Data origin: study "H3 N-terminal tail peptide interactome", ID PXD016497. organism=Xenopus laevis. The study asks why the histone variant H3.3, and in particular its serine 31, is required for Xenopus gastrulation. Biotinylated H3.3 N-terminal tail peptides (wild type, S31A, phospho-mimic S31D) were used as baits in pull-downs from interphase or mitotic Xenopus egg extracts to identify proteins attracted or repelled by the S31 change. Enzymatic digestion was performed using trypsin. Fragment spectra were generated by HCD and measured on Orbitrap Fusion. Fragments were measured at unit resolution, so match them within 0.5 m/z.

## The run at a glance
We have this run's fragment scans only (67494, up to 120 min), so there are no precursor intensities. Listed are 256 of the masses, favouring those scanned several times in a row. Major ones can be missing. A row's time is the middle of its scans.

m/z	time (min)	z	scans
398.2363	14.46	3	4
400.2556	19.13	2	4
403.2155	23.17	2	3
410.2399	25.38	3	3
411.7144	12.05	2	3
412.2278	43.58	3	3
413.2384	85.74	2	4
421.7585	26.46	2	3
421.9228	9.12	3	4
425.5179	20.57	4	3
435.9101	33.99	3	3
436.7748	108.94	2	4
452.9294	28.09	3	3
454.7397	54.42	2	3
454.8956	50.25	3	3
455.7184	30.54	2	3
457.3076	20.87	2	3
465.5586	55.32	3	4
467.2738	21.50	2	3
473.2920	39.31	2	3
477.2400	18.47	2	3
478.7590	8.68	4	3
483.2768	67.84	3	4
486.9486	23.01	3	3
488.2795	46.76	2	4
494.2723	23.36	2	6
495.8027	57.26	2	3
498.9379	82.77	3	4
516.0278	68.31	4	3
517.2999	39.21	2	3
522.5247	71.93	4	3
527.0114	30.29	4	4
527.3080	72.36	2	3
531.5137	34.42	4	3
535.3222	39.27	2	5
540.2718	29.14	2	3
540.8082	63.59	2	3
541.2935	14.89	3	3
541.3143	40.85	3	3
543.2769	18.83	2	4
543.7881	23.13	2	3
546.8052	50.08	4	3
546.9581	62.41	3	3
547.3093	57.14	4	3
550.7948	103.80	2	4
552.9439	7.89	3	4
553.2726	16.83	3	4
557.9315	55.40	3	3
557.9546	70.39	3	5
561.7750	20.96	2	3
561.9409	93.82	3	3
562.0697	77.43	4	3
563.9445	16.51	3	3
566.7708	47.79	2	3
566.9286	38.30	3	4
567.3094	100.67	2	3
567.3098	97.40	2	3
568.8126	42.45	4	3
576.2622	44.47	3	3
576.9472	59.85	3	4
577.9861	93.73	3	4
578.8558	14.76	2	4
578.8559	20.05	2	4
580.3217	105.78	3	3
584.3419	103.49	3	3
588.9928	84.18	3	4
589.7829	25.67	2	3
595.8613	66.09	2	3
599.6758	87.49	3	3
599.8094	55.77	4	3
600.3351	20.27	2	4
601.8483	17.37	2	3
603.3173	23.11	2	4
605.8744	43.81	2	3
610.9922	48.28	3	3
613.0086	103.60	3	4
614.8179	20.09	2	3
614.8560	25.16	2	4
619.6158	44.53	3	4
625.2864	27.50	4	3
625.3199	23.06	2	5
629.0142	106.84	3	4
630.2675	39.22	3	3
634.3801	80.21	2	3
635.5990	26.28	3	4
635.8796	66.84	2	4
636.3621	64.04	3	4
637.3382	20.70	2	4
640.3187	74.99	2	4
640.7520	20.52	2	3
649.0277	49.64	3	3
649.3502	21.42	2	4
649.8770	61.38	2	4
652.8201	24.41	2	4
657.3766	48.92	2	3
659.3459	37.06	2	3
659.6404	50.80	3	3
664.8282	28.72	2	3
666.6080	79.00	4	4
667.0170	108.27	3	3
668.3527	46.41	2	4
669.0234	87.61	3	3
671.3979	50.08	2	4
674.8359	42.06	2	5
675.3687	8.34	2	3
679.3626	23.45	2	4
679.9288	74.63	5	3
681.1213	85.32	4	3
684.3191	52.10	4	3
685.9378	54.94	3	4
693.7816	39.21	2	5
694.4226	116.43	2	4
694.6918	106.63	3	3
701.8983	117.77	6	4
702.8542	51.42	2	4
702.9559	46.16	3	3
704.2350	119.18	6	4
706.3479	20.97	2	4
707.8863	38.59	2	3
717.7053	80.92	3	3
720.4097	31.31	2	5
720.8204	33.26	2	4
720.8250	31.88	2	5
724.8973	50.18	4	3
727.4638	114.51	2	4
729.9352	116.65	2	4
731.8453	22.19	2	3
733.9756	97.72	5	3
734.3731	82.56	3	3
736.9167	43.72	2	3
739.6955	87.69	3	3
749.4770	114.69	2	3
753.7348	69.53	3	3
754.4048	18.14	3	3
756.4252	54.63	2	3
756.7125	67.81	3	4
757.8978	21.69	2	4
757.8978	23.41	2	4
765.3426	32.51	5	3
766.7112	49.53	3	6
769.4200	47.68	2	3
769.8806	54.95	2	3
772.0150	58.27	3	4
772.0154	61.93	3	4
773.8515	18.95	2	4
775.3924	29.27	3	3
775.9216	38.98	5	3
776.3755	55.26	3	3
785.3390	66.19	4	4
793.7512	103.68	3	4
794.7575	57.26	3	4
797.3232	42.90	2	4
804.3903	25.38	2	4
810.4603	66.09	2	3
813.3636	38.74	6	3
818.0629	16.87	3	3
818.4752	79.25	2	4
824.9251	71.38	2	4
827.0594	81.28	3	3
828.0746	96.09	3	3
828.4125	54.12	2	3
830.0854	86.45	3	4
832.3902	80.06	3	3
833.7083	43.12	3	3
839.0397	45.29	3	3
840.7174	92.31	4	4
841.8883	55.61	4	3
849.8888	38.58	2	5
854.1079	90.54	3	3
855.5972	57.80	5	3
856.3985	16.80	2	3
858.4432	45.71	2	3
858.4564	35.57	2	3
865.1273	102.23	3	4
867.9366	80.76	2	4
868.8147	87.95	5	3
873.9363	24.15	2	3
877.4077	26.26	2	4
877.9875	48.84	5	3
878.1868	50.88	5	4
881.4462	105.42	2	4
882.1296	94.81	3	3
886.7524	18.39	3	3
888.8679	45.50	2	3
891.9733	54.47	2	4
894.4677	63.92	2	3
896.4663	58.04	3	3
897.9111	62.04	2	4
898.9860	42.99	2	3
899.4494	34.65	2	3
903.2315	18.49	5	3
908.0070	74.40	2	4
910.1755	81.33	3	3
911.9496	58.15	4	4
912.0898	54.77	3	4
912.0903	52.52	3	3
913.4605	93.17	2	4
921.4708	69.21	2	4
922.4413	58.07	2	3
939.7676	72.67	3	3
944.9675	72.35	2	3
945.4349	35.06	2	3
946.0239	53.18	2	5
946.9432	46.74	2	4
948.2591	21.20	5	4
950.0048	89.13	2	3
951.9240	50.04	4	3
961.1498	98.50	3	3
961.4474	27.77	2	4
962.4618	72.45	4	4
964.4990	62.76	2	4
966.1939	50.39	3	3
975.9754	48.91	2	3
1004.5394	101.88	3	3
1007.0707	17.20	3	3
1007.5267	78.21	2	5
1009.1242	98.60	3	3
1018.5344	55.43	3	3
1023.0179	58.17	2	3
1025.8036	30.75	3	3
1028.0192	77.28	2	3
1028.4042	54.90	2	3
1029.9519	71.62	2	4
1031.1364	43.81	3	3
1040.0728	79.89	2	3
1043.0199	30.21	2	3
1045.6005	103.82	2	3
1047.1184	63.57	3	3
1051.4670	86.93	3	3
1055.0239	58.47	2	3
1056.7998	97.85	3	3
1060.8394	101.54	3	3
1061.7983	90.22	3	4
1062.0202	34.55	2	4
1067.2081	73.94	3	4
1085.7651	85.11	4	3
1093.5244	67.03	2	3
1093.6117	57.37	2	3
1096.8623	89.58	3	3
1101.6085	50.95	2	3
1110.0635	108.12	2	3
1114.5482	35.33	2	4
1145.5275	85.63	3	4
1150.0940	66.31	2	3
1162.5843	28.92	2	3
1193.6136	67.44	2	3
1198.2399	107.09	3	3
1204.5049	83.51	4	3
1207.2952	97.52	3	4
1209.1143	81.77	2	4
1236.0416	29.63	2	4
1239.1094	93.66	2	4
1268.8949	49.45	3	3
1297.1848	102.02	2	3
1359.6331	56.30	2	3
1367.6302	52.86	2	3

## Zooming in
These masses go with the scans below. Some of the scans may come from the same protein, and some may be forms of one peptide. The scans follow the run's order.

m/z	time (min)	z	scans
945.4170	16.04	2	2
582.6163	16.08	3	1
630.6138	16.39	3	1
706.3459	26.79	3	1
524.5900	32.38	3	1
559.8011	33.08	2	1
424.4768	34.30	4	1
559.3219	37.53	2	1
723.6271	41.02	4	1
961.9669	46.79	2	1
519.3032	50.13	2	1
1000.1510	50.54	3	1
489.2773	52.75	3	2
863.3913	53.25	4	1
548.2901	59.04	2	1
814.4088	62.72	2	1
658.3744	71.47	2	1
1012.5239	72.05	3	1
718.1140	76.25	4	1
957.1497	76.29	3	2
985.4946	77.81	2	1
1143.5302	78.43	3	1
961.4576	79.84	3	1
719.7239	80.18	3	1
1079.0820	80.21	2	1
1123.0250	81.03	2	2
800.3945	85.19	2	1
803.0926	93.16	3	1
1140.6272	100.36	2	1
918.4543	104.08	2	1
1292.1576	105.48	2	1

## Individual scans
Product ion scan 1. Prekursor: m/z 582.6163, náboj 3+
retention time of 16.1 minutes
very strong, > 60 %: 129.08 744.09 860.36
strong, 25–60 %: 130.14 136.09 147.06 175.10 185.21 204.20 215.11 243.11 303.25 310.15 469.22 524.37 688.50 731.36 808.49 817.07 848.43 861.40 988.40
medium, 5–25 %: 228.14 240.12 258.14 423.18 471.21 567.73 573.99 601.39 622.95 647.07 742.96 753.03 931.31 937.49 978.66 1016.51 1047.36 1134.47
What each peak is: 147.06 (y1 +K); 310.15 (y2 +Y); 423.18 (y3 +I); 1047.36 (y8); 524.37 (y8²⁺); 1134.47 (y9 +S); 567.73 (y9²⁺); 688.50 (y11²⁺ +LQ); 817.07 (y13²⁺ +EQ); 243.11 (b2 +IE); 129.08 (y1-H2O); 622.95 (y10-H2O²⁺); 215.11 (a2); 136.09 (imm. Y)
Hits:
1. IEQLQSHENEDIYK, firm, 99%
Source protein: Importin subunit alpha (kpna4.S, Q6NS18)

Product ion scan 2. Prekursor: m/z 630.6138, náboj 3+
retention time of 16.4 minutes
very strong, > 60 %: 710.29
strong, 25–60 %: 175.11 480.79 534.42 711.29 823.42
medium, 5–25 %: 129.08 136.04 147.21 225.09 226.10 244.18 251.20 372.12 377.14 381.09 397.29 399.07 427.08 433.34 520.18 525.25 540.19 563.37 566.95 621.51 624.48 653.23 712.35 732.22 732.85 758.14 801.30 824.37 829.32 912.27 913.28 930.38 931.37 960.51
What each peak is: 175.11 (y1 +R); 377.14 (y3 +SD); 540.19 (y4 +Y); 653.23 (y5 +L); 710.29 (y6 +G); 823.42 (y7 +L); 960.51 (y8 +H); 480.79 (y8²⁺); 566.95 (y10²⁺ +AT); 624.48 (y11²⁺ +D); 732.22 (y13²⁺ +SE); 563.37 (y15³⁺ +SH); 427.08 (b4); 758.14 (b7 +SED); 829.32 (b8 +A); 930.38 (b9 +T); 912.27 (b9-H2O); 525.25 (b10-H2O²⁺); 136.04 (imm. Y); 711.29 (y6 13C); 824.37 (y7 13C); 913.28 (b9-H2O 13C); 931.37 (b9 13C)
Hits:
1. SDSHSEDATHLGLYSDR, firm, 99%
Source protein: Gem-associated protein 5-like isoform X1 (LOC108710817, A0A8J1MKQ4)

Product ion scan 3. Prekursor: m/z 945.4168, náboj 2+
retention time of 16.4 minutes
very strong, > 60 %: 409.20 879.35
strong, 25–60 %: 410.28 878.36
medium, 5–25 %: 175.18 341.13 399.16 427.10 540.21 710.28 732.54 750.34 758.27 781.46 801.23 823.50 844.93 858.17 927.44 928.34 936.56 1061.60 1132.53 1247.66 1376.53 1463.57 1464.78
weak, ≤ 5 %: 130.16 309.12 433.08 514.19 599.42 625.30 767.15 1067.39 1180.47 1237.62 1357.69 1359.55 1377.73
The same neutral mass as scan 2, at another charge and at about the same time. Shared peaks include scan 2's b4, b7, y1, y4, y6, y7 and y13²⁺.
What each peak is: 175.18 (y1 +R); 540.21 (y4 +YSD); 710.28 (y6 +GL); 823.50 (y7 +L); 1061.60 (y9 +TH); 1132.53 (y10 +A); 1247.66 (y11 +D); 1376.53 (y12 +E); 1463.57 (y13 +S); 732.54 (y13²⁺); 427.10 (b4); 514.19 (b5 +S); 758.27 (b7 +ED); 1067.39 (b10 +ATH); 1180.47 (b11 +L); 1237.62 (b12 +G); 1359.55 (y12-NH3); 409.20 (b4-H2O); 625.30 (b6-H2O); 399.16 (a4); 936.56 (p-H2O²⁺); 410.28 (b4-H2O 13C)
Hits:
1. SDSHSEDATHLGLYSDR, firm, 99%
Source protein: Gem-associated protein 5-like isoform X1 (LOC108710817, A0A8J1MKQ4)

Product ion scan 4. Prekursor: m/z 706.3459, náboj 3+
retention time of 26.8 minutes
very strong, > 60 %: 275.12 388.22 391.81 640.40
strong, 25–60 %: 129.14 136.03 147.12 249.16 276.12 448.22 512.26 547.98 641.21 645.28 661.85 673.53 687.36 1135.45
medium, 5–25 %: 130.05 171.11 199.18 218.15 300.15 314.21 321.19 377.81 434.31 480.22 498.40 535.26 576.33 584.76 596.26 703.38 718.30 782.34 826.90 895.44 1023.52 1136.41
What each peak is: 782.34 (y6); 391.81 (y6²⁺); 895.44 (y7 +L); 448.22 (y7²⁺); 1023.52 (y8 +K); 512.26 (y8²⁺); 576.33 (y9²⁺ +Q); 596.26 (y14³⁺); 547.98 (b9²⁺); 434.31 (y3-NH3); 199.18 (b2-H2O); 314.21 (b3-H2O); 136.03 (imm. Y)
Hits:
1. SEDYKEITQKLSFPM(ox)ER, good, 90%
Source protein: phosphoinositide 5-phosphatase (synj2.L, A0A8J0VAJ0)

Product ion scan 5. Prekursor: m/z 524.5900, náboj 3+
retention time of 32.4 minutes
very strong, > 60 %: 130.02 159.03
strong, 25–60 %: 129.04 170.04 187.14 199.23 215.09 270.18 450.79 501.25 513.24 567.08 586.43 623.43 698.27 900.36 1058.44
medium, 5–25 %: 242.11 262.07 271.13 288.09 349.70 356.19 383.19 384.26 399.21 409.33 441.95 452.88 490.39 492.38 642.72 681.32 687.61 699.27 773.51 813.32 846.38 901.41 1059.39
What each peak is: 262.07 (y2 +SR); 399.21 (y3 +H); 513.24 (y4 +N); 698.27 (y6 +GQ); 349.70 (y6²⁺); 813.32 (y7 +D); 900.36 (y8 +S); 450.79 (y8²⁺); 501.25 (y9²⁺ +T); 1058.44 (y10 +G); 586.43 (y11²⁺ +L); 642.72 (y12²⁺ +L); 288.09 (b2 +WT); 681.32 (y6-NH3); 492.38 (y9-H2O²⁺); 270.18 (b2-H2O); 383.19 (b3-H2O); 159.03 (imm. W); 901.41 (y8 13C)
Hits:
1. WTLLGTSDGQNHSR, firm, 99%
Source protein: Gem-associated protein 5-like isoform X1 (LOC108710817, A0A8J1MKQ4)

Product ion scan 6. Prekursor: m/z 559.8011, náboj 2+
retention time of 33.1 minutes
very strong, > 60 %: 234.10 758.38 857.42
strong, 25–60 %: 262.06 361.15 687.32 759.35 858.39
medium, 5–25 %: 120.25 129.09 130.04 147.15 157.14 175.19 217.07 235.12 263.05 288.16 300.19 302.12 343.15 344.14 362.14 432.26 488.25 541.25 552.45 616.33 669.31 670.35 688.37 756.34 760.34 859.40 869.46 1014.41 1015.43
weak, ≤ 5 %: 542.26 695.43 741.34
What each peak is: 175.19 (y1 +R); 288.16 (y2 +L); 488.25 (y4 +EA); 616.33 (y5 +Q); 687.32 (y6 +A); 758.38 (y7 +A); 857.42 (y8 +V); 262.06 (b2 +NF); 361.15 (b3 +V); 432.26 (b4 +A); 760.34 (b7 +AQE); 157.14 (y1-H2O); 669.31 (y6-H2O); 741.34 (y7-NH3); 343.15 (b3-H2O); 344.14 (b3-NH3); 234.10 (a2); 362.14 (b3 13C); 688.37 (y6 13C); 759.35 (y7 13C); 858.39 (y8 13C)
Hits:
1. NFVAAQEALR, firm, 99%
Source protein: Gem-associated protein 5-like isoform X1 (LOC108710817, A0A8J1MKQ4)

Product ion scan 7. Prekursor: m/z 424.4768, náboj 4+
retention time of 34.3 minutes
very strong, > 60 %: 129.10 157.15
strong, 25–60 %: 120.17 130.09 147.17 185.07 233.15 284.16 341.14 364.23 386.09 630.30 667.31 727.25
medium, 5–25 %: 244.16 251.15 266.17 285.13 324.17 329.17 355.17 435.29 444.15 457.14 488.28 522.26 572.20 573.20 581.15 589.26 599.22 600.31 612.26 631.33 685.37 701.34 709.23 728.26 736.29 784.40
What each peak is: 147.17 (y1 +K); 284.16 (y2 +H); 630.30 (y6); 727.25 (y7 +P); 364.23 (y7²⁺); 185.07 (b2 +AL); 435.29 (b8²⁺); 129.10 (y1-H2O); 266.17 (y2-H2O); 612.26 (y6-H2O); 157.15 (a2); 631.33 (y6 13C); 728.26 (y7 13C)
Hits:
1. ALALLHSYVPGSSDHK, good, 90%
Source protein: Gem-associated protein 5-like isoform X1 (LOC108710817, A0A8J1MKQ4)

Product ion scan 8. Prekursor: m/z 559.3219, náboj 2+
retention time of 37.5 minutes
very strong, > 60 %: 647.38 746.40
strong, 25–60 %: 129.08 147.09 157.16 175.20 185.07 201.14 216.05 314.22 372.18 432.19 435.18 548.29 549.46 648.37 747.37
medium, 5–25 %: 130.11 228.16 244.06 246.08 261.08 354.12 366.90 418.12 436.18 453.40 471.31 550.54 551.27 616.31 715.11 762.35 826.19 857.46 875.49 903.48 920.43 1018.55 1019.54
What each peak is: 175.20 (y1 +R); 435.18 (y3 +PY); 548.29 (y4 +I); 647.38 (y5 +V); 746.40 (y6 +V); 1018.55 (y9 +GSQ); 157.16 (b2 +VG); 244.06 (b3 +S); 372.18 (b4 +Q); 471.31 (b5 +V); 418.12 (y3-NH3); 857.46 (y7-NH3); 354.12 (b4-H2O); 762.35 (b8-H2O); 129.08 (a2); 216.05 (a3); 551.27 (p-NH3²⁺); 436.18 (y3 13C); 648.37 (y5 13C); 1019.54 (y9 13C)
Hits:
1. VGSQVVIPYR, firm, 99%
Source protein: NADH dehydrogenase [ubiquinone] 1 alpha subcomplex subunit 9, mitochondrial (MGC64316, Q7ZXA7)

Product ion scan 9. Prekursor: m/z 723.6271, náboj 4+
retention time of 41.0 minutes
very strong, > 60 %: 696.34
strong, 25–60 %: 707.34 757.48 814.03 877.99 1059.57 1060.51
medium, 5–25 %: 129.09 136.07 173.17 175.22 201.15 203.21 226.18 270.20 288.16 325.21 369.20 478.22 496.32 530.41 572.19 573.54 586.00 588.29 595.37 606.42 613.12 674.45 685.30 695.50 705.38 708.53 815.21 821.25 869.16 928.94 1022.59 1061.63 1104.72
What each peak is: 175.22 (y1 +R); 595.37 (y4 +QYE); 696.34 (y5 +T); 757.48 (y12²⁺); 814.03 (y13²⁺ +I); 877.99 (y14²⁺ +Q); 928.94 (y15²⁺ +T); 1022.59 (y17²⁺ +ST); 572.19 (b5); 685.30 (b6 +L); 869.16 (y14-H2O²⁺); 136.07 (imm. Y)
Hits:
1. LGYTHLYSTTQISVRPLQHTQYER, firm, 99%
Source protein: Dolichyl-diphosphooligosaccharide--protein glycosyltransferase 48 kDa subunit (ddost, Q6GNR9)

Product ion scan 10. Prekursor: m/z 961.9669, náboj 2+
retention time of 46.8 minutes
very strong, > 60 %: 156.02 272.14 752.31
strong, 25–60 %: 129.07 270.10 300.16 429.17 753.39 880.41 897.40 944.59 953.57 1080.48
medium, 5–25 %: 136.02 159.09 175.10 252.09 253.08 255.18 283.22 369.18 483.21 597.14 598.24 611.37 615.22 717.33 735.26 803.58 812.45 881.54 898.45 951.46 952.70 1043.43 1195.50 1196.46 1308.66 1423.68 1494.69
What each peak is: 156.02 (y1 +H); 270.10 (y2 +N); 369.18 (y3 +V); 752.31 (y7); 880.41 (y8 +K); 951.46 (y9 +A); 1080.48 (y10 +E); 1195.50 (y11 +D); 1308.66 (y12 +L); 1423.68 (y13 +D); 1494.69 (y14 +A); 812.45 (y15²⁺ +E); 300.16 (b2 +WL); 429.17 (b3 +E); 615.22 (b5 +AD); 1043.43 (b9); 252.09 (y2-H2O); 735.26 (y7-NH3); 803.58 (y15-H2O²⁺); 483.21 (b4-NH3); 597.14 (b5-H2O); 272.14 (a2); 753.39 (y7 13C); 881.54 (y8 13C); 1196.46 (y11 13C)
Hits:
1. WLEADLDEAKPANTVNH, firm, 99%
Source protein: NADH dehydrogenase [ubiquinone] 1 alpha subcomplex subunit 9, mitochondrial (MGC64316, Q7ZXA7)

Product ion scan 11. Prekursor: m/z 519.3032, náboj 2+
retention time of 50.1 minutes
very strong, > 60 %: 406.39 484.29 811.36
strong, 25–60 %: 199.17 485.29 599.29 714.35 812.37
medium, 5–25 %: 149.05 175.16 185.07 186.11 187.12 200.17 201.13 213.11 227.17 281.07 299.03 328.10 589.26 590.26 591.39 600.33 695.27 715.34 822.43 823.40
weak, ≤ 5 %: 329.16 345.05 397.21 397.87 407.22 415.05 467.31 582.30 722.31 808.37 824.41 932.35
What each peak is: 175.16 (y1 +R); 484.29 (y4 +PVL); 599.29 (y5 +D); 714.35 (y6 +D); 811.36 (y7 +P); 406.39 (y7²⁺); 227.17 (b2 +LL); 467.31 (y4-NH3); 582.30 (y5-NH3); 397.21 (y7-H2O²⁺); 199.17 (a2); 722.31 (a7); 485.29 (y4 13C); 600.33 (y5 13C); 715.34 (y6 13C); 812.37 (y7 13C)
Hits:
1. LLPDDPVLR, firm, 99%
Source protein: Gem-associated protein 5-like isoform X1 (LOC108710817, A0A8J1MKQ4)

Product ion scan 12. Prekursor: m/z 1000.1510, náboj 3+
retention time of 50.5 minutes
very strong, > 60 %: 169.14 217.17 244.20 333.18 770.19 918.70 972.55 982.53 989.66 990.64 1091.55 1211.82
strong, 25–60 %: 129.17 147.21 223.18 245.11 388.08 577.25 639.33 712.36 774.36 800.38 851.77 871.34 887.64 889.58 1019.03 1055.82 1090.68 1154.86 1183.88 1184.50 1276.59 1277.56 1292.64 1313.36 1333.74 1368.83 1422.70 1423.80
What each peak is: 147.21 (y1 +K); 333.18 (y2 +W); 577.25 (y4 +ML); 1422.70 (y11); 1055.82 (y17²⁺); 1091.55 (y18²⁺ +A); 1183.88 (y20²⁺ +GQ); 918.70 (y23³⁺ +EEE); 639.33 (b17³⁺); 1090.68 (b19²⁺ +QH); 770.19 (b20³⁺ +Q); 1276.59 (b22²⁺ +IM); 129.17 (y1-H2O); 217.17 (a2); 1154.86 (b20²⁺ or y19²⁺); 1423.80 (y11 13C)
Hits:
1. LMEEEGQAHLENGHPELQHQIMLWK at M+1, fair, 70%
2. LMEEEGQAHLEN(deam)GHPELQHQIMLWK, speculative, 15%
3. something unlisted, speculative, 15%
Source protein: Gem-associated protein 5-like isoform X1 (LOC108710817, A0A8J1MKQ4)

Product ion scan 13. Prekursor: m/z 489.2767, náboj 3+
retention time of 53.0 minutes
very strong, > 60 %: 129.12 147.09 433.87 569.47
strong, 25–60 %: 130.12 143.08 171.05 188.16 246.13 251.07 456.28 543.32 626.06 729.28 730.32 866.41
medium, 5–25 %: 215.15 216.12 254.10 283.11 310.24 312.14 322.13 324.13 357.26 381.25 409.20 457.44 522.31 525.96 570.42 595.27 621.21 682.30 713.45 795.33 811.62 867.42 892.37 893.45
What each peak is: 147.09 (y1 +K); 246.13 (y2 +V); 456.28 (y4 +PL); 543.32 (y5 +S); 729.28 (y6 +W); 866.41 (y7 +H); 433.87 (y7²⁺); 525.96 (y9²⁺ +AL); 569.47 (y10²⁺ +S); 626.06 (y11²⁺ +I); 216.12 (b2 +NT); 129.12 (y1-H2O); 312.14 (b3-NH3); 188.16 (a2); 457.44 (y4 13C); 867.42 (y7 13C)
Hits:
1. NTISALHWSPLVK, firm, 99%
Source protein: Gem-associated protein 5-like isoform X1 (LOC108710817, A0A8J1MKQ4)

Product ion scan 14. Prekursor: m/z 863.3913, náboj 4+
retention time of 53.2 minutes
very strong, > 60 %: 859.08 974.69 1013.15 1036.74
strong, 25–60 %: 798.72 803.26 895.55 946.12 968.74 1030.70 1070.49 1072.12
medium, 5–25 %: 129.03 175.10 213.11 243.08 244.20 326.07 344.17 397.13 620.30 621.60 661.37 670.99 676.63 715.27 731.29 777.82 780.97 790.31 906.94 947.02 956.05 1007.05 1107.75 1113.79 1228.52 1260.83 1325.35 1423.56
What each peak is: 175.10 (y1 +R); 620.30 (y6); 895.55 (y16²⁺); 946.12 (y17²⁺ +T); 1072.12 (y19²⁺ +DH); 1260.83 (y22²⁺ +DMM); 1325.35 (y23²⁺ +E); 974.69 (y26³⁺ +GSK); 1013.15 (y27³⁺ +D); 1036.74 (y28³⁺ +A); 1070.49 (y29³⁺ +T); 243.08 (b2 +(ac)-AE); 344.17 (b3 +T); 1423.56 (b13); 780.97 (b14²⁺ +H); 906.94 (b24³⁺); 326.07 (b3-H2O); 397.13 (b4-H2O); 715.27 (y19³⁺ or y7-H2O); 859.08 (p-H2O⁴⁺)
Hits:
1. (ac)-AETADGSKEDMMDHTSQQVRDDVEISSTAVR, good, 90%
Source protein: MGC115052 protein (sf3b2.L, Q52KT1)

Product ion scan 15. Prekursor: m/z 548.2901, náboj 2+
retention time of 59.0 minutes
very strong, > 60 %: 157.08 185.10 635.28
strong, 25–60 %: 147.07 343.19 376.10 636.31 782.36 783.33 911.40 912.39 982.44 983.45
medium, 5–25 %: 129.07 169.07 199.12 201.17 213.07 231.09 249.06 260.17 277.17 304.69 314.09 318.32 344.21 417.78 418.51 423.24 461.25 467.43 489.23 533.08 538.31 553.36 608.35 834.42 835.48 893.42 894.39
What each peak is: 147.07 (y1 +K); 260.17 (y2 +L); 423.24 (y3 +Y); 538.31 (y4 +D); 635.28 (y5 +P); 318.32 (y5²⁺); 782.36 (y6 +F); 911.40 (y7 +E); 982.44 (y8 +A); 185.10 (b2 +LA); 314.09 (b3 +E); 461.25 (b4 +F); 129.07 (y1-H2O); 893.42 (y7-H2O); 157.08 (a2); 636.31 (y5 13C)
Hits:
1. LAEFPDYLK, firm, 99%
Source protein: Gem-associated protein 5-like isoform X1 (LOC108710817, A0A8J1MKQ4)

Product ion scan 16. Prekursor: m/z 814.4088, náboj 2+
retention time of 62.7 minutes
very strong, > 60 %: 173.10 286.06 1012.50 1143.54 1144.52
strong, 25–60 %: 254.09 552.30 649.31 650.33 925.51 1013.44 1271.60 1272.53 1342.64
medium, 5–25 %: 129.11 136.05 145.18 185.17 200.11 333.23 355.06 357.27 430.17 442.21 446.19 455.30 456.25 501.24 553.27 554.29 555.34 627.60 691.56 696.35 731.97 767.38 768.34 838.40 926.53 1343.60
What each peak is: 333.23 (y3 +ASR); 446.19 (y4 +L); 696.35 (y6 +SY); 767.38 (y7 +A); 838.40 (y8 +A); 925.51 (y9 +S); 1012.50 (y10 +S); 1143.54 (y11 +M); 1271.60 (y12 +Q); 1342.64 (y13 +A); 173.10 (b2 +TA); 286.06 (b3 +L); 357.27 (b4 +A); 145.18 (a2); 136.05 (imm. Y); 926.53 (y9 13C); 1013.44 (y10 13C); 1272.53 (y12 13C); 1343.60 (y13 13C)
Hits:
1. TALAQMSSAASYLASR, firm, 99%
Source protein: 2-(3-amino-3-carboxypropyl)histidine synthase subunit 2 (dph2.L, A0A1L8GM49)

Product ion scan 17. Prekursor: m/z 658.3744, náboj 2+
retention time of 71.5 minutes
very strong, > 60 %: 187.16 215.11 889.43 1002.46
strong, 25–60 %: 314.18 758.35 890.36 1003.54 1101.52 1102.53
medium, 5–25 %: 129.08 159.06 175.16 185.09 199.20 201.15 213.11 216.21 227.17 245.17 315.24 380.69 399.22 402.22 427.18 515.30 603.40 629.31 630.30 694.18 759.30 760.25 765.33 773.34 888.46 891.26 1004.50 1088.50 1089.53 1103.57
What each peak is: 175.16 (y1 +R); 402.22 (y3 +NL); 515.30 (y4 +I); 629.31 (y5 +N); 758.35 (y6 +E); 889.43 (y7 +M); 1002.46 (y8 +L); 1101.52 (y9 +V); 215.11 (b2 +TL); 314.18 (b3 +V); 427.18 (b4 +L); 187.16 (a2); 399.22 (a4); 773.34 (a7); 630.30 (y5 13C); 759.30 (y6 13C); 890.36 (y7 13C); 1003.54 (y8 13C); 1102.53 (y9 13C)
Hits:
1. TLVLMENINLR, firm, 99%
Source protein: Dolichyl-diphosphooligosaccharide--protein glycosyltransferase 48 kDa subunit (ddost, Q6GNR9)

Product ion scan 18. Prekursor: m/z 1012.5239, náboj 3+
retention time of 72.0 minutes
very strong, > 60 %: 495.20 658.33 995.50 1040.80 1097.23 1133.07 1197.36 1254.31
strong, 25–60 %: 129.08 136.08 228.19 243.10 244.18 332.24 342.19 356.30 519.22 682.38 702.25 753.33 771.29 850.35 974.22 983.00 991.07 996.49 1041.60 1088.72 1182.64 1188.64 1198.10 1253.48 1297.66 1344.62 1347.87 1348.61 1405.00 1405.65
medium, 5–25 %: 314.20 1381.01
What each peak is: 702.25 (y7); 1040.80 (y20²⁺); 1097.23 (y21²⁺ +I); 1133.07 (y22²⁺ +A); 1197.36 (y23²⁺ +E); 1253.48 (y24²⁺ +L); 1347.87 (y26²⁺ +TS); 1405.00 (y27²⁺ +N); 342.19 (b3 +VQN); 314.20 (a3); 228.19 (b2 or y2-H2O); 1297.66 (b12 or y25²⁺)
Hits:
1. VQNTSLEAIVQNASSDHQGIQLSAVQAAR, good, 90%
Source protein: Importin subunit alpha (kpna4.S, Q6NS18)

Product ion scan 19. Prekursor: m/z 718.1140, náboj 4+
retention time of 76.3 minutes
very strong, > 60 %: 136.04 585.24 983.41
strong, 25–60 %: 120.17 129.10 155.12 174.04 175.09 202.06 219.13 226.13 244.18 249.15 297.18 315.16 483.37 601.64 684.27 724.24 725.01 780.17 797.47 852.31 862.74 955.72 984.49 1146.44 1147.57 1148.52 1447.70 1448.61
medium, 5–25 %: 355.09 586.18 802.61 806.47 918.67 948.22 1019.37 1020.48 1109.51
What each peak is: 175.09 (y1 +R); 585.24 (y5); 684.27 (y6 +V); 797.47 (y7 +L); 983.41 (y9 +GE); 1146.44 (y10 +Y); 1447.70 (y13 +PGF); 724.24 (y13²⁺); 483.37 (y13³⁺); 601.64 (y16³⁺ +PQE); 202.06 (b2 +NS); 315.16 (b3 +I); 862.74 (b15²⁺); 174.04 (a2); 120.17 (imm. F); 136.04 (imm. Y); 586.18 (y5 13C); 984.49 (y9 13C); 1147.57 (y10 13C)
Hits:
1. NSIYLLHINPQEPGFYGELVGHTDR, good, 90%
Source protein: Gem-associated protein 5-like isoform X1 (LOC108710817, A0A8J1MKQ4)

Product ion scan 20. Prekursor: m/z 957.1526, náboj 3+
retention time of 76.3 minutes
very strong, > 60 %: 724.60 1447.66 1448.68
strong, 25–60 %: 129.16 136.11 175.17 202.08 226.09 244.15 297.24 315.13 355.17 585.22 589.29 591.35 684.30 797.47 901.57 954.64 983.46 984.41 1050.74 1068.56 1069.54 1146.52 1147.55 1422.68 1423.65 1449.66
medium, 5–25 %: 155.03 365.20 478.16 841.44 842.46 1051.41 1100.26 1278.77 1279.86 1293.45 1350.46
The same neutral mass as scan 19, in a different charge state and at about the same time. The peaks in common include that scan's y1, y5, y6, y7, y9, y10, y13 and y13²⁺.
What each peak is: 175.17 (y1 +R); 585.22 (y5); 684.30 (y6 +V); 797.47 (y7 +L); 983.46 (y9 +GE); 1146.52 (y10 +Y); 1293.45 (y11 +F); 1350.46 (y12 +G); 1447.66 (y13 +P); 724.60 (y13²⁺); 901.57 (y16²⁺ +PQE); 202.08 (b2 +NS); 315.13 (b3 +I); 478.16 (b4 +Y); 591.35 (b5 +L); 841.44 (b7 +LH); 954.64 (b8 +I); 1068.56 (b9 +N); 1422.68 (b12 +PQE); 297.24 (b3-H2O); 136.11 (imm. Y); 1448.68 (y13 13C)
Hits:
1. NSIYLLHINPQEPGFYGELVGHTDR, good, 90%
Source protein: Gem-associated protein 5-like isoform X1 (LOC108710817, A0A8J1MKQ4)

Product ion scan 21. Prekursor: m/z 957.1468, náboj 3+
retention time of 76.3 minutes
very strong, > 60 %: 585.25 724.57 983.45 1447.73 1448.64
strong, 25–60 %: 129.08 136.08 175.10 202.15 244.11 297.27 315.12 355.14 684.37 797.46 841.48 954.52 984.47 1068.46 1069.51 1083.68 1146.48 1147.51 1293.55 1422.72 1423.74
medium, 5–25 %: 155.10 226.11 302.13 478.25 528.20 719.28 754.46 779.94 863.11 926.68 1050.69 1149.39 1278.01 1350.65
The same neutral mass as scan 19, at another charge and at about the same time. The peaks in common include scan 19's y1, y5, y6, y7, y9, y10, y13 and y13²⁺.
What each peak is: 175.10 (y1 +R); 528.20 (y4 +HTD); 585.25 (y5 +G); 684.37 (y6 +V); 797.46 (y7 +L); 983.45 (y9 +GE); 1146.48 (y10 +Y); 1293.55 (y11 +F); 1350.65 (y12 +G); 1447.73 (y13 +P); 724.57 (y13²⁺); 1083.68 (y19²⁺); 1278.01 (y22²⁺ +YLL); 202.15 (b2 +NS); 315.12 (b3 +I); 478.25 (b4 +Y); 841.48 (b7 +LLH); 954.52 (b8 +I); 1068.46 (b9 +N); 1422.72 (b12 +PQE); 754.46 (y20-H2O³⁺); 779.94 (b14-H2O²⁺ or y14-H2O²⁺); 136.08 (imm. Y); 984.47 (y9 13C); 1069.51 (b9 13C); 1147.51 (y10 13C); 1423.74 (b12 13C); 1448.64 (y13 13C)
Hits:
1. NSIYLLHINPQEPGFYGELVGHTDR, firm, 99%
Source protein: Gem-associated protein 5-like isoform X1 (LOC108710817, A0A8J1MKQ4)

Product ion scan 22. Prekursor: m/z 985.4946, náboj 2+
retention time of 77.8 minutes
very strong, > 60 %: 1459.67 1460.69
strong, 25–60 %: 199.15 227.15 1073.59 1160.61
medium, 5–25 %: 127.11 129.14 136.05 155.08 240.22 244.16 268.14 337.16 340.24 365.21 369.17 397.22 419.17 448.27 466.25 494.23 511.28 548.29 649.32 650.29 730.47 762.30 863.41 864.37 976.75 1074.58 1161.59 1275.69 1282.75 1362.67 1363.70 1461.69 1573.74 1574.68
What each peak is: 419.17 (y3 +PFR); 548.29 (y4 +E); 649.32 (y5 +T); 762.30 (y6 +I); 863.41 (y7 +T); 1073.59 (y9 +PI); 1160.61 (y10 +S); 1275.69 (y11 +D); 1362.67 (y12 +S); 1459.67 (y13 +P); 730.47 (y13²⁺); 1573.74 (y14 +N); 155.08 (b2 +GP); 268.14 (b3 +L); 397.22 (b4 +E); 511.28 (b5 +N); 494.23 (b5-NH3); 127.11 (a2); 240.22 (a3); 369.17 (a4); 976.75 (p-H2O²⁺); 650.29 (y5 13C); 864.37 (y7 13C); 1074.58 (y9 13C); 1161.59 (y10 13C); 1363.70 (y12 13C); 1460.69 (y13 13C); 1574.68 (y14 13C)
Hits:
1. GPLENPSDSPITITEPFR, firm, 99%
Source protein: Gem-associated protein 5-like isoform X1 (LOC108710817, A0A8J1MKQ4)

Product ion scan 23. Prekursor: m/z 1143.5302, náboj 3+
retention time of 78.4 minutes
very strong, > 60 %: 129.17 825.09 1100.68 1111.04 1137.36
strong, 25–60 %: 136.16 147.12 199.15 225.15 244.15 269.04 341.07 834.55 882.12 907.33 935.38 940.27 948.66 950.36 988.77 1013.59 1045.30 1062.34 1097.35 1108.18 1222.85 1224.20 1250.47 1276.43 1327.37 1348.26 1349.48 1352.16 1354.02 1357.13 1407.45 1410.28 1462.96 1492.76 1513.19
What each peak is: no ion series assigned
Hits: none found

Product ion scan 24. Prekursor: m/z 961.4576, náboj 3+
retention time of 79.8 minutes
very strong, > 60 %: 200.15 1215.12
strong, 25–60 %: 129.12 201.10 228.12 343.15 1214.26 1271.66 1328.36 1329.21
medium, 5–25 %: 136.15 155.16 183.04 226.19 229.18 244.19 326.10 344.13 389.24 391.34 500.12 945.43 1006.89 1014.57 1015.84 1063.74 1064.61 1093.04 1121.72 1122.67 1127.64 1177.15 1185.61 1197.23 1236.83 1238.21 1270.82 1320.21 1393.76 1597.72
What each peak is: 389.24 (y3 +IEK); 1014.57 (y8); 1127.64 (y9 +L); 1006.89 (y17²⁺); 1121.72 (y19²⁺ +DD); 1185.61 (y20²⁺ +Q); 1214.26 (y21²⁺ +G); 1270.82 (y22²⁺ +I); 1328.36 (y23²⁺ +D); 228.12 (b2 +NI); 343.15 (b3 +D); 129.12 (y1-H2O); 500.12 (y4-H2O); 326.10 (b3-NH3); 200.15 (a2); 136.15 (imm. Y)
Hits:
1. NIDIGQDDIQSSPEKDLGEFYEIEK, good, 90%
Source protein: 2-(3-amino-3-carboxypropyl)histidine synthase subunit 2 (dph2.L, A0A1L8GM49)

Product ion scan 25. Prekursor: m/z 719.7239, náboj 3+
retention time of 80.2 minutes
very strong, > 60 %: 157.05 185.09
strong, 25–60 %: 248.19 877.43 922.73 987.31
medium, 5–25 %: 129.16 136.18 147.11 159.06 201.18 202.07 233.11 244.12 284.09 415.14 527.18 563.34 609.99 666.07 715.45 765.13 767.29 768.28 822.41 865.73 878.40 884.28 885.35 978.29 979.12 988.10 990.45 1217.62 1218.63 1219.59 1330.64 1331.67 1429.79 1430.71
What each peak is: 147.11 (y1 +K); 248.19 (y2 +T); 563.34 (y4 +WE); 877.43 (y7 +GKE); 990.45 (y8 +I); 1217.62 (y10 +NL); 1330.64 (y11 +I); 666.07 (y11²⁺); 1429.79 (y12 +V); 715.45 (y12²⁺); 765.13 (y13²⁺ +V); 822.41 (y14²⁺ +N); 865.73 (y15²⁺ +S); 922.73 (y16²⁺ +N); 987.31 (y17²⁺ +E); 185.09 (b2 +AL); 129.16 (y1-H2O); 157.05 (a2); 159.06 (imm. W); 878.40 (y7 13C); 1218.63 (y10 13C); 1430.71 (y12 13C)
Hits:
1. ALENSNVVINLIGKEWETK, firm, 99%
Source protein: NADH dehydrogenase [ubiquinone] 1 alpha subcomplex subunit 9, mitochondrial (MGC64316, Q7ZXA7)

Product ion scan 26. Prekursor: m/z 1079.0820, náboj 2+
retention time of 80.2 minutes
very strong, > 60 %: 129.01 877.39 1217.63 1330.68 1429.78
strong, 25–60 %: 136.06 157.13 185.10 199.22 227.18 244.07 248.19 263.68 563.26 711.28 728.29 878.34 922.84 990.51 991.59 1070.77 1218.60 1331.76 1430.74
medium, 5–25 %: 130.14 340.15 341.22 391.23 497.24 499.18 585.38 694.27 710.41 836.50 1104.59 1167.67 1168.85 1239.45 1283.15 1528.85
The same neutral mass as scan 25, at another charge and at about the same time. The peaks in common include that scan's y2, y4, y7, y8, y10, y11, y12 and y16²⁺.
What each peak is: 248.19 (y2 +TK); 563.26 (y4 +WE); 877.39 (y7 +GKE); 990.51 (y8 +I); 1217.63 (y10 +NL); 1330.68 (y11 +I); 1429.78 (y12 +V); 1528.85 (y13 +V); 922.84 (y16²⁺ +NSN); 185.10 (b2 +AL); 728.29 (b7); 1167.67 (b11); 129.01 (y1-H2O); 497.24 (b5-H2O); 710.41 (b7-H2O); 711.28 (b7-NH3); 157.13 (a2); 878.34 (y7 13C); 1168.85 (b11 13C); 1218.60 (y10 13C); 1331.76 (y11 13C); 1430.74 (y12 13C)
Hits:
1. ALENSNVVINLIGKEWETK, firm, 99%
Source protein: NADH dehydrogenase [ubiquinone] 1 alpha subcomplex subunit 9, mitochondrial (MGC64316, Q7ZXA7)

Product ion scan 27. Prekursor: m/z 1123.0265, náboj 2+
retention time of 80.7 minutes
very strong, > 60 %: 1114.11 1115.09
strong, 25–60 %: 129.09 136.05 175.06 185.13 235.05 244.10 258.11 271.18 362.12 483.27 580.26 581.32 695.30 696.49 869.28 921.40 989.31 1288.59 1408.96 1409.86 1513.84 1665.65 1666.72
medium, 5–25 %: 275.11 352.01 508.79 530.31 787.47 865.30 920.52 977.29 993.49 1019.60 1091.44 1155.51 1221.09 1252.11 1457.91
What each peak is: 275.11 (y2 +QK); 362.12 (y3 +S); 580.26 (y5 +AF); 695.30 (y6 +D); 271.18 (b2 +NR); 483.27 (b4 +PD); 989.31 (b8); 1288.59 (b11 +LGE); 1665.65 (b14 +YVD); 129.09 (y1-H2O); 258.11 (y2-NH3); 1114.11 (p-H2O²⁺); 136.05 (imm. Y)
Hits:
1. NRPDEFTELGEYVDAFSQK, firm, 99%
Source protein: PX domain-containing protein (snx7.L, A0A974HPK3)

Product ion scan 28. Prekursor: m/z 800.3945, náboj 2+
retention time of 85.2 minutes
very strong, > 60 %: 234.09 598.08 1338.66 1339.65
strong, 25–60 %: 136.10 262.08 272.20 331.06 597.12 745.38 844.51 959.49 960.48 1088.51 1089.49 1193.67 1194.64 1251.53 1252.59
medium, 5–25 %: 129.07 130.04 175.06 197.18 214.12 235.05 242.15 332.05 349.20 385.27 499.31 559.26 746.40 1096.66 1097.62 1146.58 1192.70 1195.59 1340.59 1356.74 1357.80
What each peak is: 175.06 (y1 +R); 272.20 (y2 +P); 385.27 (y3 +I); 499.31 (y4 +N); 745.38 (y6 +FV); 844.51 (y7 +V); 959.49 (y8 +D); 1088.51 (y9 +E); 1251.53 (y10 +Y); 1338.66 (y11 +S); 262.08 (b2 +NF); 349.20 (b3 +S); 331.06 (b3-H2O); 234.09 (a2); 136.10 (imm. Y); 746.40 (y6 13C); 1089.49 (y9 13C); 1252.59 (y10 13C); 1339.65 (y11 13C)
Hits:
1. NFSYEDVFVNIPR, firm, 99%
Source protein: NADH dehydrogenase [ubiquinone] 1 alpha subcomplex subunit 9, mitochondrial (MGC64316, Q7ZXA7)

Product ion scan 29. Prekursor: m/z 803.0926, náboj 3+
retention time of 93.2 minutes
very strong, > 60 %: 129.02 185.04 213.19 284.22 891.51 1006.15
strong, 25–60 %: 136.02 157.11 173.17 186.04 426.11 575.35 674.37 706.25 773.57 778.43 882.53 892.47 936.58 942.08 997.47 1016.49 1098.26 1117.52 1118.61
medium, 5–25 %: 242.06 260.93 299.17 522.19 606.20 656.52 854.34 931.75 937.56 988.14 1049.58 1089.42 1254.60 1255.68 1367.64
What each peak is: 522.19 (y4); 706.25 (y6 +PS); 1016.49 (y8 +YF); 1117.52 (y9 +T); 1254.60 (y10 +H); 1367.64 (y11 +L); 891.51 (y15²⁺); 942.08 (y16²⁺ +T); 1006.15 (y18²⁺ +GA); 1098.26 (y20²⁺ +AL); 213.19 (b2 +VL); 284.22 (b3 +A); 157.11 (y1-H2O); 882.53 (y15-H2O²⁺); 185.04 (a2); 997.47 (y18-NH3²⁺ or y18-H2O²⁺); 136.02 (imm. Y); 1118.61 (y9 13C)
Hits:
1. VLALGATPESTLHTYFPSFLSR, firm, 99%
Source protein: Transmembrane protein 214-B (tmem214-b, A1L2I9)

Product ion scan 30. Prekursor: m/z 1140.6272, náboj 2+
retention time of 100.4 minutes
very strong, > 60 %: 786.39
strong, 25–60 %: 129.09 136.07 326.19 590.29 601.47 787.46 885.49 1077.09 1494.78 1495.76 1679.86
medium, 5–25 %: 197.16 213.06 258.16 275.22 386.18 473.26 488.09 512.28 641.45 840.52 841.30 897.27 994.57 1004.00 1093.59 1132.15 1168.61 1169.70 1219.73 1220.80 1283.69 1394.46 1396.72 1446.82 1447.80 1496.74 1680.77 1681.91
What each peak is: 275.22 (y2 +QK); 590.29 (y5 +SVE); 786.39 (y7 +PV); 885.49 (y8 +V); 1168.61 (y11 +LGI); 1283.69 (y12 +D); 1679.86 (y16); 897.27 (y17²⁺ +L); 488.09 (b4); 601.47 (b5 +L); 1494.78 (b14); 129.09 (y1-H2O); 386.18 (y3-H2O); 258.16 (b2-H2O or y2-NH3); 840.52 (a8 or y16²⁺); 787.46 (y7 13C); 1495.76 (b14 13C); 1680.77 (y16 13C)
Hits:
1. KFPDLPGLEDLGIVPVSVEQK, good, 90%
Source protein: NADH dehydrogenase [ubiquinone] 1 alpha subcomplex subunit 9, mitochondrial (MGC64316, Q7ZXA7)

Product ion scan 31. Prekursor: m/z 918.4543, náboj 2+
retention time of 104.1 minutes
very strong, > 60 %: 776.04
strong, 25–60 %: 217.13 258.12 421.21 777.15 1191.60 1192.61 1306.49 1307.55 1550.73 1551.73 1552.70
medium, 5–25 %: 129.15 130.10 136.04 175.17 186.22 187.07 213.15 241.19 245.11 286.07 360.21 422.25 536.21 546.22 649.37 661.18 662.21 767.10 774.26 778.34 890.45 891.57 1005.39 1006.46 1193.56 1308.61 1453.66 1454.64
What each peak is: 175.17 (y1 +R); 421.21 (y3 +FV); 536.21 (y4 +D); 649.37 (y5 +L); 890.45 (y7 +IQ); 1005.39 (y8 +D); 1191.60 (y10 +GE); 1306.49 (y11 +D); 1453.66 (y12 +F); 1550.73 (y13 +P); 776.04 (y13²⁺); 286.07 (b2 +WV); 258.12 (a2); 422.25 (y3 13C); 1006.46 (y8 13C); 1192.61 (y10 13C); 1307.55 (y11 13C); 1454.64 (y12 13C)
Hits:
1. WVPFDGEDIQLDFVR, firm, 99%
Source protein: a variant or close relative of Dolichyl-diphosphooligosaccharide--protein glycosyltransferase 48 kDa subunit (ddost, Q6GNR9)

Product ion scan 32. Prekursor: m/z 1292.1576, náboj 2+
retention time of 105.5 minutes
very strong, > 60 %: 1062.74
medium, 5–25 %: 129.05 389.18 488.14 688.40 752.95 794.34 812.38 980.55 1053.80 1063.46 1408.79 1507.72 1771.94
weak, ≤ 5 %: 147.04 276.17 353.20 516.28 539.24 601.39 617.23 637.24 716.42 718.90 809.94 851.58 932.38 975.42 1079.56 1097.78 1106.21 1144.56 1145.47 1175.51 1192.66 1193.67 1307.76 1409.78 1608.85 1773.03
What each peak is: 147.04 (y1 +K); 276.17 (y2 +E); 389.18 (y3 +I); 601.39 (y5 +IV); 688.40 (y6 +S); 851.58 (y7 +Y); 980.55 (y8 +E); 1079.56 (y9 +V); 1192.66 (y10 +L); 1307.76 (y11 +D); 1408.79 (y12 +T); 1507.72 (y13 +V); 1608.85 (y14 +T); 1771.94 (y15 +Y); 1062.74 (y19²⁺); 1106.21 (y20²⁺ +S); 812.38 (b9); 975.42 (b10 +Y); 1175.51 (b12 +TV); 1053.80 (y19-H2O²⁺); 539.24 (b6-H2O); 637.24 (b7-NH3); 794.34 (b9-H2O); 1193.67 (y10 13C); 1409.78 (y12 13C); 1773.03 (y15 13C)
Hits:
1. VGESSPPSAYTVTDLVEYSIVIEK, firm, 99%
Source protein: Dolichyl-diphosphooligosaccharide--protein glycosyltransferase 48 kDa subunit (ddost, Q6GNR9)

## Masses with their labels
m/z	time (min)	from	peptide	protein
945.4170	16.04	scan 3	SDSHSEDATHLGLYSDR	Gem-associated protein 5-like isoform X1 (A0A8J1MKQ4)
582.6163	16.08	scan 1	IEQLQSHENEDIYK	kpna4.S
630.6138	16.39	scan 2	SDSHSEDATHLGLYSDR	Gem-associated protein 5-like isoform X1 (A0A8J1MKQ4)
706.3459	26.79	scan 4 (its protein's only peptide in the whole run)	SEDYKEITQKLSFPM(ox)ER	synj2.L (rests on one peptide)
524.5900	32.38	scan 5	WTLLGTSDGQNHSR	Gem-associated protein 5-like isoform X1 (A0A8J1MKQ4)
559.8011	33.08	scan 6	NFVAAQEALR	Gem-associated protein 5-like isoform X1 (A0A8J1MKQ4)
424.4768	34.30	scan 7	ALALLHSYVPGSSDHK	Gem-associated protein 5-like isoform X1 (A0A8J1MKQ4)
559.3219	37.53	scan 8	VGSQVVIPYR	NADH dehydrogenase [ubiquinone] 1 alpha subcomplex subunit 9, mitochondrial (Q7ZXA7)
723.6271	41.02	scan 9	LGYTHLYSTTQISVRPLQHTQYER	ddost
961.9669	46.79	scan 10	WLEADLDEAKPANTVNH	NADH dehydrogenase [ubiquinone] 1 alpha subcomplex subunit 9, mitochondrial (Q7ZXA7)
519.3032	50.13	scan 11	LLPDDPVLR	Gem-associated protein 5-like isoform X1 (A0A8J1MKQ4)
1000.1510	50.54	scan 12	LMEEEGQAHLENGHPELQHQIMLWK at M+1 (uncertain)	Gem-associated protein 5-like isoform X1 (A0A8J1MKQ4)
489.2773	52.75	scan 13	NTISALHWSPLVK	Gem-associated protein 5-like isoform X1 (A0A8J1MKQ4)
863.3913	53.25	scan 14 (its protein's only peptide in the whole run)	(ac)-AETADGSKEDMMDHTSQQVRDDVEISSTAVR	sf3b2.L (rests on one peptide)
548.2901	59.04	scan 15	LAEFPDYLK	Gem-associated protein 5-like isoform X1 (A0A8J1MKQ4)
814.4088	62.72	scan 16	TALAQMSSAASYLASR	dph2.L
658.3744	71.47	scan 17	TLVLMENINLR	ddost
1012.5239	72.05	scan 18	VQNTSLEAIVQNASSDHQGIQLSAVQAAR	kpna4.S
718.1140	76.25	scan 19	NSIYLLHINPQEPGFYGELVGHTDR	Gem-associated protein 5-like isoform X1 (A0A8J1MKQ4)
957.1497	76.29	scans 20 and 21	NSIYLLHINPQEPGFYGELVGHTDR	Gem-associated protein 5-like isoform X1 (A0A8J1MKQ4)
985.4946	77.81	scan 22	GPLENPSDSPITITEPFR	Gem-associated protein 5-like isoform X1 (A0A8J1MKQ4)
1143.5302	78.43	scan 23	unknown	-
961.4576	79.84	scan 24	NIDIGQDDIQSSPEKDLGEFYEIEK	dph2.L
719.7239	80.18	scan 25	ALENSNVVINLIGKEWETK	NADH dehydrogenase [ubiquinone] 1 alpha subcomplex subunit 9, mitochondrial (Q7ZXA7)
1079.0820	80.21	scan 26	ALENSNVVINLIGKEWETK	NADH dehydrogenase [ubiquinone] 1 alpha subcomplex subunit 9, mitochondrial (Q7ZXA7)
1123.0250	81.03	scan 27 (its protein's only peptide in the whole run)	NRPDEFTELGEYVDAFSQK	snx7.L (rests on one peptide)
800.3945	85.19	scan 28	NFSYEDVFVNIPR	NADH dehydrogenase [ubiquinone] 1 alpha subcomplex subunit 9, mitochondrial (Q7ZXA7)
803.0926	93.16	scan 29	VLALGATPESTLHTYFPSFLSR	tmem214-b
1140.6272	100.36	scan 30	KFPDLPGLEDLGIVPVSVEQK	NADH dehydrogenase [ubiquinone] 1 alpha subcomplex subunit 9, mitochondrial (Q7ZXA7)
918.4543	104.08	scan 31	WVPFDGEDIQLDFVR	a variant or close relative of ddost
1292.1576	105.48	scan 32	VGESSPPSAYTVTDLVEYSIVIEK	ddost

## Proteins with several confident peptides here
- Scans 1 and 18: 2 peptides of Importin subunit alpha (kpna4.S, Q6NS18). These scans cover residues 68-96 and 462-475 of its 520 residues.
- Scans 2, 3, 5, 6, 7, 11, 12, 13, 15, 19, 20, 21 and 22: 10 peptides of Gem-associated protein 5-like isoform X1 (LOC108710817, A0A8J1MKQ4). These scans cover residues 56-80, 124-136, 332-345, 626-643, 887-903, 909-933, 1019-1027, 1104-1113, 1430-1438 and 1468-1483 of its 1494 residues.
- Scans 8, 10, 25, 26, 28 and 30: 5 peptides of NADH dehydrogenase [ubiquinone] 1 alpha subcomplex subunit 9, mitochondrial (MGC64316, Q7ZXA7). These scans cover residues 79-88, 122-153, 331-351 and 364-380 of its 380 residues.
- Scans 9, 17, 31 and 32: 4 peptides of Dolichyl-diphosphooligosaccharide--protein glycosyltransferase 48 kDa subunit (ddost, Q6GNR9) or of its close relatives.
- Scans 16 and 24: 2 peptides of 2-(3-amino-3-carboxypropyl)histidine synthase subunit 2 (dph2.L, A0A1L8GM49). These scans cover residues 17-41 and 429-444 of its 478 residues.